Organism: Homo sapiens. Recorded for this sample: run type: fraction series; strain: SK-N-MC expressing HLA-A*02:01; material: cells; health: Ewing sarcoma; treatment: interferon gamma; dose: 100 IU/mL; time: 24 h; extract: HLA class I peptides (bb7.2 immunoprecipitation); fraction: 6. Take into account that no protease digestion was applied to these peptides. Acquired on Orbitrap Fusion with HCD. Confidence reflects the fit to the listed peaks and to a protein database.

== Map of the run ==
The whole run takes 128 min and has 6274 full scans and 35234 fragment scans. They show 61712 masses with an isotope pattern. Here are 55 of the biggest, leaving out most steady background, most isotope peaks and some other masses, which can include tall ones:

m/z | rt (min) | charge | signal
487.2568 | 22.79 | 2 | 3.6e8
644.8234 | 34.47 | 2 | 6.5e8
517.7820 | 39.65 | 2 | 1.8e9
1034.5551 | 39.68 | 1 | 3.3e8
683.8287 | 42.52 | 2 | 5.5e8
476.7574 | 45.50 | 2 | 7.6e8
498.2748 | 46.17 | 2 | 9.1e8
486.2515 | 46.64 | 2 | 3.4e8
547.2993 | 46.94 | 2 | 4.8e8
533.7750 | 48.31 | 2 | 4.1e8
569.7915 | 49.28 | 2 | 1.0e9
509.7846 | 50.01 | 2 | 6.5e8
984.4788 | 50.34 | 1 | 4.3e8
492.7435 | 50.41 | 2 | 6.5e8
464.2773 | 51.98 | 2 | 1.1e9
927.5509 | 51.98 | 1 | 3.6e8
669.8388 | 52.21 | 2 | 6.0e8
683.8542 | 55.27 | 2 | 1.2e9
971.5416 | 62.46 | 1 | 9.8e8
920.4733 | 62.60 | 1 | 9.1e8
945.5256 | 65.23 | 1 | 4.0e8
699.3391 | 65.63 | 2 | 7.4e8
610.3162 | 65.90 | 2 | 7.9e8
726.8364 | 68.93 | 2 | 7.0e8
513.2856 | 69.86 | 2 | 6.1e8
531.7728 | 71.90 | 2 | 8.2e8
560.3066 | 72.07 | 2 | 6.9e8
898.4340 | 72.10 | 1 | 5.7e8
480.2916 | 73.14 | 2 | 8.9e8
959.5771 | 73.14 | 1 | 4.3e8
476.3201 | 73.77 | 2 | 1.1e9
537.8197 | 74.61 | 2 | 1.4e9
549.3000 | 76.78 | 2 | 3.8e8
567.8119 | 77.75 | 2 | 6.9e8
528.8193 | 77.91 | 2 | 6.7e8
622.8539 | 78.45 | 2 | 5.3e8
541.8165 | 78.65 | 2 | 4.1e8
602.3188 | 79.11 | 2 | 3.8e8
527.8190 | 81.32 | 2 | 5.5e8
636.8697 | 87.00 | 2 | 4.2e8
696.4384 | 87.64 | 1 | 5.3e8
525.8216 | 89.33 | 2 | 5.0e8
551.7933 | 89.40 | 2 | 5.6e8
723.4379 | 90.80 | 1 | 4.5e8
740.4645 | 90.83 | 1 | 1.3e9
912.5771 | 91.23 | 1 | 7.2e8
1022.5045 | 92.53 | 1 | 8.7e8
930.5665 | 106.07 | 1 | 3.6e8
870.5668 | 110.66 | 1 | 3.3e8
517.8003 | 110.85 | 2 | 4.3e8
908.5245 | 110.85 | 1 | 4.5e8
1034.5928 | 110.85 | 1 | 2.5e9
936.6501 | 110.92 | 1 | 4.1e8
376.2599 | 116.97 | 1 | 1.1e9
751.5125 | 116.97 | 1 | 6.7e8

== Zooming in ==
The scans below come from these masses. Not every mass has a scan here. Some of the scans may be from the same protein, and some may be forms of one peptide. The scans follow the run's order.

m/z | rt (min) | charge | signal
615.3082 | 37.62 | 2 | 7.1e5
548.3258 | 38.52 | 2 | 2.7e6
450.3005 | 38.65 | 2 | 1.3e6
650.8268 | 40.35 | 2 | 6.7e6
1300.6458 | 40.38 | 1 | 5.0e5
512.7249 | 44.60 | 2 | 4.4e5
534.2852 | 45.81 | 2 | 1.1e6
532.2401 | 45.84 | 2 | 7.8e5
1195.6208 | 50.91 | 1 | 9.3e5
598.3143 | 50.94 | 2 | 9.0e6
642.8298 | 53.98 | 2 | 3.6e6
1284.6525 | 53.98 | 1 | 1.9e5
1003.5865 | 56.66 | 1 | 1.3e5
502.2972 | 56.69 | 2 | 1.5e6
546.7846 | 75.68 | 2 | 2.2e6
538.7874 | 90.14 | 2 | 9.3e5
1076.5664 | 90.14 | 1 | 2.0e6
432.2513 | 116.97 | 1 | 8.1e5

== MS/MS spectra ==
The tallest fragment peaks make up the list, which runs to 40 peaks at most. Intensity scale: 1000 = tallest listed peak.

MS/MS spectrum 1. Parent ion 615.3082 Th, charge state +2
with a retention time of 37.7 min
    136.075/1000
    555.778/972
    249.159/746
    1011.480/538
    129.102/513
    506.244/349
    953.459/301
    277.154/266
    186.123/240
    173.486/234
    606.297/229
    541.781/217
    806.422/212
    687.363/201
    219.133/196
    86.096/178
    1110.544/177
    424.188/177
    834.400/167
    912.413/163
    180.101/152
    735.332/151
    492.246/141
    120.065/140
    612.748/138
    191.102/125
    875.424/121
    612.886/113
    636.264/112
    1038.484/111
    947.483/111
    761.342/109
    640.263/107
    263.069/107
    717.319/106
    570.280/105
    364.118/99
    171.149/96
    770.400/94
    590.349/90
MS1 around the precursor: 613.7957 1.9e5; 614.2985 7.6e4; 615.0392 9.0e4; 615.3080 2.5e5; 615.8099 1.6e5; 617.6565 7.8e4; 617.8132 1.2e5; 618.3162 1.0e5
Ion assignments: 120.065 is y1 +T | 219.133 is y2 +V | 590.349 is y6 | 806.422 is y8 +DT | 953.459 is y9 +M[+15.9949] | 277.154 is b2 +YL | 424.188 is b3 +M[+15.9949] | 640.263 is b5 +DT | 912.413 is b8 +SGK | 1011.480 is b9 +V | 506.244 is b9++ | 1110.544 is b10 +V | 555.778 is b10++ | 947.483 is b9-CH4SO | 249.159 is a2 | 606.297 is precursor-H2O++ | 186.123 is GK internal | 263.069 is M[+15.9949]D internal | 364.118 is M[+15.9949]DT internal | 86.096 is L/I immonium | 136.075 is Y immonium
What it could be:
* YLM[+15.9949]DTSGKVVT (confident, 99%)

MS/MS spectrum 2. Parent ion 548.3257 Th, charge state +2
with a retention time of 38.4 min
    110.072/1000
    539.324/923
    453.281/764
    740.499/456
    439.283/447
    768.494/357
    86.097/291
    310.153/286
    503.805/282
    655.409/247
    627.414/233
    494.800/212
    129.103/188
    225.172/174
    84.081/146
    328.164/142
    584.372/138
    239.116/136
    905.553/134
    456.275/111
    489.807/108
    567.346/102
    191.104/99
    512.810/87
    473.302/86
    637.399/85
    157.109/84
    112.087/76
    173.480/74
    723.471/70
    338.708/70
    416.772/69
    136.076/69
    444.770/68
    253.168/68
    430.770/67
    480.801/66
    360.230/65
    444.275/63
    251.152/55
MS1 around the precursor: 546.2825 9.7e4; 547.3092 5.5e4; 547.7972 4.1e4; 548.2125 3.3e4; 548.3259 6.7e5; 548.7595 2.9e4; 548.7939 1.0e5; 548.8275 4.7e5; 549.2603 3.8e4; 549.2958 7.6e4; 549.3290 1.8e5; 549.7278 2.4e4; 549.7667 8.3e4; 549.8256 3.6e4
Ion assignments: 191.104 is y2 +TA | 328.164 is y3 +H | 456.275 is b3 +RLW | 584.372 is b4 +K | 655.409 is b5 +A | 768.494 is b6 +I | 905.553 is b7 +H | 453.281 is b7++ | 503.805 is b8++ +T | 310.153 is y3-H2O | 253.168 is b2-NH3 | 567.346 is b4-NH3 | 637.399 is b5-H2O | 444.275 is b7-H2O++ | 444.770 is b7-NH3++ | 494.800 is b8-H2O++ | 627.414 is a5 | 740.499 is a6 | 539.324 is precursor-H2O++ | 239.116 is HT internal | 251.152 is IH internal | 84.081 is K-NH3 immonium | 86.097 is L/I immonium | 110.072 is H immonium | 112.087 is R-NH3 immonium
What it could be:
* RLWKAIHTA (confident, 99%)

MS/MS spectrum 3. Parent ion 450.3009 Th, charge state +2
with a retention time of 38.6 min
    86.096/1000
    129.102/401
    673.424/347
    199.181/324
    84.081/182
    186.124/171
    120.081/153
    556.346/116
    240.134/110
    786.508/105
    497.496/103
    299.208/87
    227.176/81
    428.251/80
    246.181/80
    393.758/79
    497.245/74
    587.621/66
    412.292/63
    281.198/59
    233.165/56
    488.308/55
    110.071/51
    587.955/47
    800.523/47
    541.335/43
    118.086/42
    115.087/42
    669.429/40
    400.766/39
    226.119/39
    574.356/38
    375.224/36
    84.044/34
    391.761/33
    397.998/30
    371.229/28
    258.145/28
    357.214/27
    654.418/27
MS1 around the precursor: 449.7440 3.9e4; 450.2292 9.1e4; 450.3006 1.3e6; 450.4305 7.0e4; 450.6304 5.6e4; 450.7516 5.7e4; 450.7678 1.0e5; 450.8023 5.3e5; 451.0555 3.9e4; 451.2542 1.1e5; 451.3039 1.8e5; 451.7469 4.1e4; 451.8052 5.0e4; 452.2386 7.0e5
Ion assignments: 118.086 is y1 +V | 246.181 is y2 +K | 375.224 is y3 +E | 488.308 is y4 +I | 673.424 is y6 +GK | 786.508 is y7 +L | 393.758 is y7++ | 227.176 is b2 +LL | 412.292 is b4 +GK | 654.418 is b6 +IE | 391.761 is b7++ +K | 357.214 is y3-H2O | 199.181 is a2 | 186.124 is GK internal | 240.134 is EK-H2O internal | 258.145 is EK internal | 299.208 is LGK internal | 371.229 is KIE internal | 428.251 is GKIE internal | 84.044 is E-H2O immonium | 84.081 is K-NH3 immonium | 86.096 is L/I immonium
What it could be:
* LLGKIEKV (likely, 75%)
* VKALLEKV (unlikely, 20%)
Another sequence also explains some of the peaks.

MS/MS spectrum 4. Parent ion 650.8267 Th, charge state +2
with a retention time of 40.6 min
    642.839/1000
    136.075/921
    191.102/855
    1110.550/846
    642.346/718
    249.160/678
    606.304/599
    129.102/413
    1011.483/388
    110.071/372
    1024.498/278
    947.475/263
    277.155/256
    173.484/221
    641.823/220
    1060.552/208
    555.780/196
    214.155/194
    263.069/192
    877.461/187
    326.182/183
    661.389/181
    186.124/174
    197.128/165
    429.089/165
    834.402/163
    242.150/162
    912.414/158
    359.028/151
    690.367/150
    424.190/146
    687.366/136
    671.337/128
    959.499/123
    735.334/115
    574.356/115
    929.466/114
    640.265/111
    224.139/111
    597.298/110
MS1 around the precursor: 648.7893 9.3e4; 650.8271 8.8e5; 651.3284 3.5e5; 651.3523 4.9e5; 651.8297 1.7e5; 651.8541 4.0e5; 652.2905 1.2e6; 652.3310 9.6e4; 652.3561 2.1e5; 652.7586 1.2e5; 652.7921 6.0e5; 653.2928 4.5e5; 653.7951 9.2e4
Relative to scan 1, the neutral mass is about 71.04 Da heavier. Recurring here: that scan's b2, b3, b5, b8, b9, b10 and b10++. Shifted by that mass: that scan's y1 to 191.102 (y2 here), y6 to 661.389 (y7 here), y8 to 877.461 (y9 here), y9 to 1024.498 (y10 here).
Ion assignments: 191.102 is y2 +TA | 574.356 is y6 | 661.389 is y7 +S | 877.461 is y9 +DT | 1024.498 is y10 +M[+15.9949] | 277.155 is b2 +YL | 424.190 is b3 +M[+15.9949] | 640.265 is b5 +DT | 912.414 is b8 +SGK | 1011.483 is b9 +V | 1110.550 is b10 +V | 555.780 is b10++ | 606.304 is b11++ +T | 597.298 is b11-H2O++ | 249.160 is a2 | 641.823 is precursor-H2O++ | 186.124 is GK internal | 263.069 is M[+15.9949]D internal | 136.075 is Y immonium
What it could be:
* YLM[+15.9949]DTSGKVVTA (confident, 99%)

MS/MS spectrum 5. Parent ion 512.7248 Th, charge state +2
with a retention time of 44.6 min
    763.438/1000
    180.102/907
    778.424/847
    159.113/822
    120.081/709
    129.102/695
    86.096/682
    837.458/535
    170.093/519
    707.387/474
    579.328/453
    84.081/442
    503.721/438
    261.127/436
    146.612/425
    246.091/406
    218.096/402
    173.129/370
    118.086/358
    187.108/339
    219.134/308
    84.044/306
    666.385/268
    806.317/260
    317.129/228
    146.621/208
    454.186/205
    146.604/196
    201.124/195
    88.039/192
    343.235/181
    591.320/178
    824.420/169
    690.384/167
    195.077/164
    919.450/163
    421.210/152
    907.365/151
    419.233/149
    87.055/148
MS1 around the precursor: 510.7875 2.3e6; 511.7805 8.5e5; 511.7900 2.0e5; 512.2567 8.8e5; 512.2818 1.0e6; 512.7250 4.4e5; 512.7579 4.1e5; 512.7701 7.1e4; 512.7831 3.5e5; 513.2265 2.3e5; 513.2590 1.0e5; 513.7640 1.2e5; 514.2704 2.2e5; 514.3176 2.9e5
Ion assignments: 118.086 is y1 +V | 219.134 is y2 +T | 806.317 is b7 | 907.365 is b8 +T | 201.124 is y2-H2O | 195.077 is b2-CH4SO | 84.044 is a1 | 503.721 is precursor-H2O++ | 87.055 is N immonium | 120.081 is F immonium
What it could be:
* [-17.0265]-QM[+15.9949]FTNGQTV (possible, 50%)
* STEGSENTTV (unlikely, 20%)
Another sequence also explains some of the peaks.
Likely also present: NMAQGFRTV/2 at m/z 512.26, with 246.091 is b2 | 317.129 is b3 | 579.328 is y5 | 707.387 is y6 | 778.424 is y7

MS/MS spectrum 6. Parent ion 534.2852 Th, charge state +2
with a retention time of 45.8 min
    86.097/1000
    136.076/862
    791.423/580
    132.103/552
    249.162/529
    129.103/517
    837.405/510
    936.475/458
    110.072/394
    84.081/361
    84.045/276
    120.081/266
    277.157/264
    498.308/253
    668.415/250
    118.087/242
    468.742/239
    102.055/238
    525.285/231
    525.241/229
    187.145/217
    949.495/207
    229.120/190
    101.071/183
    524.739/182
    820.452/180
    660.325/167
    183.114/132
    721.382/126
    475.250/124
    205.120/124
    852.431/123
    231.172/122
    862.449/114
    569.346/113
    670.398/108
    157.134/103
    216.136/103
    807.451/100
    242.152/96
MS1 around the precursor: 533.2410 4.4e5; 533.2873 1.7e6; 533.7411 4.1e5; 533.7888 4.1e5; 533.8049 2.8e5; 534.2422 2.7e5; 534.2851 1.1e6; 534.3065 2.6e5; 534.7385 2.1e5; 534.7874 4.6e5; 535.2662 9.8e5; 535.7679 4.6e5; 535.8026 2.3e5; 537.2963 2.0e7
Ion assignments: 132.103 is y1 +L | 231.172 is y2 +V | 791.423 is y7 | 277.157 is b2 +YL | 837.405 is b7 | 936.475 is b8 +V | 468.742 is b8++ | 249.162 is a2 | 525.285 is precursor-H2O++ | 216.136 is SK internal | 229.120 is EV internal | 84.045 is E-H2O immonium | 84.081 is K-NH3 immonium | 86.097 is L/I immonium | 102.055 is E immonium | 136.076 is Y immonium
What it could be:
* YLSKESEVL (probable, 90%)

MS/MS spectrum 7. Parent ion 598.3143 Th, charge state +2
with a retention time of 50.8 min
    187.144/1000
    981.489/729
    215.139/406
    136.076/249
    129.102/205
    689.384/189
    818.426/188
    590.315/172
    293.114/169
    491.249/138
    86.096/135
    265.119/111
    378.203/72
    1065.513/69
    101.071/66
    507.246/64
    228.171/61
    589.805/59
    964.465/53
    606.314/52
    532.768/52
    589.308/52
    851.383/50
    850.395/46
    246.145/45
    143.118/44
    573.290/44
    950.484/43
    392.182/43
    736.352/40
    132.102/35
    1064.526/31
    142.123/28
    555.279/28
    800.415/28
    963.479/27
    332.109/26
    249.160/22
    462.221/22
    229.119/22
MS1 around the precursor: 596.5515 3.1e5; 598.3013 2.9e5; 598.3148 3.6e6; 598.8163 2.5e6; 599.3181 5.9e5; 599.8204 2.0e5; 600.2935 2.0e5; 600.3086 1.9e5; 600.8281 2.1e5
Ion assignments: 132.102 is y1 +L | 246.145 is y2 +N | 462.221 is y4 +SE | 590.315 is y5 +K | 689.384 is y6 +V | 818.426 is y7 +E | 981.489 is y8 +Y | 491.249 is y8++ | 215.139 is b2 +TL | 378.203 is b3 +Y | 507.246 is b4 +E | 606.314 is b5 +V | 950.484 is b8 +KSE | 1064.526 is b9 +N | 532.768 is b9++ | 229.119 is y2-NH3 | 573.290 is y5-NH3 | 800.415 is y7-H2O | 963.479 is y8-H2O | 964.465 is y8-NH3 | 187.144 is a2 | 589.308 is precursor-H2O++ | 589.805 is precursor-NH3++ | 228.171 is VK internal | 265.119 is YE-CO internal | 293.114 is YE internal | 392.182 is YEV internal | 86.096 is L/I immonium | 136.076 is Y immonium
What it could be:
* TLYEVKSENL (confident, 99%)

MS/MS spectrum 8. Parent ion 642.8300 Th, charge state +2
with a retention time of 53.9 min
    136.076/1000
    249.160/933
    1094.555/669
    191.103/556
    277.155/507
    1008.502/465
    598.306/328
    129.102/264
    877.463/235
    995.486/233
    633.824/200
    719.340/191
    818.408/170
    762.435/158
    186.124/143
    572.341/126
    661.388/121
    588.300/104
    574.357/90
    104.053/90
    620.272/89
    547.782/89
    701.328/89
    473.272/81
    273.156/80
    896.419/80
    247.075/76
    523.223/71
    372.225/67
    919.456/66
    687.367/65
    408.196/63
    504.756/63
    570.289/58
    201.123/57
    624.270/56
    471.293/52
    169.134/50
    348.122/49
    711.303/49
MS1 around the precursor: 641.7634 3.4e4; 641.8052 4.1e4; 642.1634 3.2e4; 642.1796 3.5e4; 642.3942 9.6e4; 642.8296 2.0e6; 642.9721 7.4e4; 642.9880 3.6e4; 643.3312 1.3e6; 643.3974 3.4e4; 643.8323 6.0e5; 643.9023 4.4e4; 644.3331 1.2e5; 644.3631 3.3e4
Relative to scan 4, the neutral mass is about 15.99 Da lighter. Recurring here: scan 4's b2, y2, y6, y7 and y9. Shifted by that mass: that scan's b3 to 408.196, b5 to 624.270, b8 to 896.419, b9 to 995.486, b10 to 1094.555.
Ion assignments: 191.103 is y2 +TA | 574.357 is y6 | 661.388 is y7 +S | 762.435 is y8 +T | 877.463 is y9 +D | 1008.502 is y10 +M | 504.756 is y10++ | 277.155 is b2 +YL | 408.196 is b3 +M | 523.223 is b4 +D | 624.270 is b5 +T | 711.303 is b6 +S | 896.419 is b8 +GK | 995.486 is b9 +V | 1094.555 is b10 +V | 547.782 is b10++ | 598.306 is b11++ +T | 249.160 is a2 | 633.824 is precursor-H2O++ | 186.124 is GK internal | 201.123 is VT internal | 247.075 is MD internal | 273.156 is SGK internal | 348.122 is MDT internal | 372.225 is SGKV internal | 104.053 is M immonium | 136.076 is Y immonium
What it could be:
* YLMDTSGKVVTA (confident, 99%)

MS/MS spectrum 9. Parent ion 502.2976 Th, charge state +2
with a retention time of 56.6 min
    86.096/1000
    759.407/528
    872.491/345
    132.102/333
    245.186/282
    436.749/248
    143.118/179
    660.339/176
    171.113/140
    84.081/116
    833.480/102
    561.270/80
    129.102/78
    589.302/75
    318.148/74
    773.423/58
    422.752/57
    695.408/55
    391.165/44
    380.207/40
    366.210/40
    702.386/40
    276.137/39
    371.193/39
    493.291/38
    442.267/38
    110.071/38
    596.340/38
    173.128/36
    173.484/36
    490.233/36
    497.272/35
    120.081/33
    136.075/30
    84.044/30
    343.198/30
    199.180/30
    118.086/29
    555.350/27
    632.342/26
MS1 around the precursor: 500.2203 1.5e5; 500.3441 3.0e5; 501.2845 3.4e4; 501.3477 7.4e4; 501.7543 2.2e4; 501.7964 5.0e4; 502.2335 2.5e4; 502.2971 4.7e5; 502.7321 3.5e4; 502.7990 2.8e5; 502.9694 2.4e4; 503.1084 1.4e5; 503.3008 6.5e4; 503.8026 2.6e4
Ion assignments: 132.102 is y1 +I | 245.186 is y2 +L | 833.480 is y7 | 171.113 is b2 +AV | 318.148 is b3 +M[+15.9949] | 561.270 is b5 +KD | 660.339 is b6 +V | 759.407 is b7 +V | 380.207 is b7++ | 872.491 is b8 +L | 436.749 is b8++ | 497.272 is b5-CH4SO | 596.340 is b6-CH4SO | 695.408 is b7-CH4SO | 143.118 is a2 | 632.342 is a6 | 493.291 is precursor-H2O++ | 276.137 is M[+15.9949]K internal | 343.198 is KDV internal | 391.165 is M[+15.9949]KD internal | 442.267 is KDVV internal | 490.233 is VM[+15.9949]KD internal | 84.081 is K-NH3 immonium | 86.096 is L/I immonium
What it could be:
* AVM[+15.9949]KDVVLI (probable, 90%)

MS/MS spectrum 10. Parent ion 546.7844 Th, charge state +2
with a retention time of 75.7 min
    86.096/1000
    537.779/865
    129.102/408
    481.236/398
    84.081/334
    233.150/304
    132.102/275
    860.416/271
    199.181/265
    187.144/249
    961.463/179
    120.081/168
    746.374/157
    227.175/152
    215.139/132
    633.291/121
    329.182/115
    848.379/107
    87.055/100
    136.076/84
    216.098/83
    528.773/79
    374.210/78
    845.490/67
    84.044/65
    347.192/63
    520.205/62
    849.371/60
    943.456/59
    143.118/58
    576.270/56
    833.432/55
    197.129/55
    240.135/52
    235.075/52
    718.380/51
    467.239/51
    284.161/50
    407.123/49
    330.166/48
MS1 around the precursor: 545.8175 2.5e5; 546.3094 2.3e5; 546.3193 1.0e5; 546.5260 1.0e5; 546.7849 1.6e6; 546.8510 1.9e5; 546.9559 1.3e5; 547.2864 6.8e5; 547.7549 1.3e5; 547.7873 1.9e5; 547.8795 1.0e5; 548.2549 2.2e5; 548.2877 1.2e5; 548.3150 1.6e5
Ion assignments: 132.102 is y1 +L | 233.150 is y2 +T | 347.192 is y3 +N | 227.175 is b2 +LL | 374.210 is b3 +M[+15.9949] | 576.270 is b5 +SD | 633.291 is b6 +G | 746.374 is b7 +L | 860.416 is b8 +N | 961.463 is b9 +T | 215.139 is y2-H2O | 329.182 is y3-H2O | 330.166 is y3-NH3 | 848.379 is y8-H2O | 849.371 is y8-NH3 | 943.456 is b9-H2O | 199.181 is a2 | 718.380 is a7 | 537.779 is precursor-H2O++ | 216.098 is NT internal | 235.075 is M[+15.9949]S internal | 407.123 is M[+15.9949]SDG internal | 86.096 is L/I immonium | 87.055 is N immonium
What it could be:
* LLM[+15.9949]SDGLNTL (confident, 99%)

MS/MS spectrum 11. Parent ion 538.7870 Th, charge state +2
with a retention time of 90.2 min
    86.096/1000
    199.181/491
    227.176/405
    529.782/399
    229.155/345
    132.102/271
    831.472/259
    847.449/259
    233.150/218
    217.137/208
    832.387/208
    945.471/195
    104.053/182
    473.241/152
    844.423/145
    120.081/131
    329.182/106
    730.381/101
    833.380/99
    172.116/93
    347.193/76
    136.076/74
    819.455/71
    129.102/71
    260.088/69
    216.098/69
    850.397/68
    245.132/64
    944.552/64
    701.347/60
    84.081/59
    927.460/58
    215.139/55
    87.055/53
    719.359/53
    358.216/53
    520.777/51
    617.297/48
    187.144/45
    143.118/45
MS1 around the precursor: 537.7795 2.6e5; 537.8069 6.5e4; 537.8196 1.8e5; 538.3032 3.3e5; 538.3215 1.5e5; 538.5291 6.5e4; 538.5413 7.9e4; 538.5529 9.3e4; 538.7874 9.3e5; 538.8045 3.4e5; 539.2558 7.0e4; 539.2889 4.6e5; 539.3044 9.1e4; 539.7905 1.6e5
Relative to scan 10, the neutral mass is about 15.99 Da lighter. Shared peaks include scan 10's b2, y1, y2 and y3. Moved by the same mass: that scan's b3 to 358.216, b6 to 617.297, b7 to 730.381, b8 to 844.423, b9 to 945.471.
Ion assignments: 132.102 is y1 +L | 233.150 is y2 +T | 347.193 is y3 +N | 719.359 is y7 | 850.397 is y8 +M | 227.176 is b2 +LL | 358.216 is b3 +M | 617.297 is b6 +SDG | 730.381 is b7 +L | 844.423 is b8 +N | 945.471 is b9 +T | 215.139 is y2-H2O | 329.182 is y3-H2O | 701.347 is y7-H2O | 832.387 is y8-H2O | 833.380 is y8-NH3 | 927.460 is b9-H2O | 199.181 is a2 | 529.782 is precursor-H2O++ | 216.098 is NT internal | 217.137 is LM-CO internal | 245.132 is LM internal | 260.088 is SDG internal | 86.096 is L/I immonium | 87.055 is N immonium | 104.053 is M immonium
What it could be:
* LLMSDGLNTL (confident, 99%)

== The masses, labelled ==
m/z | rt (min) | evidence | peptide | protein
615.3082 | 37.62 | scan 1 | YLM[+15.9949]DTSGKVVT | RPA1
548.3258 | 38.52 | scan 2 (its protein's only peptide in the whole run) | RLWKAIHTA | TBL3 (rests on one peptide)
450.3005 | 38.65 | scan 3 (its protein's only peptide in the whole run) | LLGKIEKV (uncertain) | GALNT2, if the peptide is right (rests on one peptide)
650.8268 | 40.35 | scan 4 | YLM[+15.9949]DTSGKVVTA | RPA1
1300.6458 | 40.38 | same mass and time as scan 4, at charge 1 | YLM[+15.9949]DTSGKVVTA | RPA1
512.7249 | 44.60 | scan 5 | [-17.0265]-QM[+15.9949]FTNGQTV (only a guess) | POLR1A, if the peptide is right
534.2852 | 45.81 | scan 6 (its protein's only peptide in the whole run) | YLSKESEVL | PIGX (rests on one peptide)
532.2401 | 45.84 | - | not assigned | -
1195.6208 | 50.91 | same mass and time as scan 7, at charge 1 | TLYEVKSENL | RPA1
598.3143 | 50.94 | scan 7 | TLYEVKSENL | RPA1
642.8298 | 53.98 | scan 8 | YLMDTSGKVVTA | RPA1
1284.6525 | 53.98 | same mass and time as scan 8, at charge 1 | YLMDTSGKVVTA | RPA1
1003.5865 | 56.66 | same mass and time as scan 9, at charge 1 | AVM[+15.9949]KDVVLI | POLR1A
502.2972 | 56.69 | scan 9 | AVM[+15.9949]KDVVLI | POLR1A
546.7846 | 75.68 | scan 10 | LLM[+15.9949]SDGLNTL | RPA1
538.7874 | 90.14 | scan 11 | LLMSDGLNTL | RPA1
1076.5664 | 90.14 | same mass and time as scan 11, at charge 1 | LLMSDGLNTL | RPA1
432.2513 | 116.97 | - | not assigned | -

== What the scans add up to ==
- Scans 1, 4, 7, 8, 10 and 11: 4 peptides of Replication protein A 70 kDa DNA-binding subunit (RPA1, P27694). These scans cover residues 44-53, 347-358 and 444-453 of its 616 residues.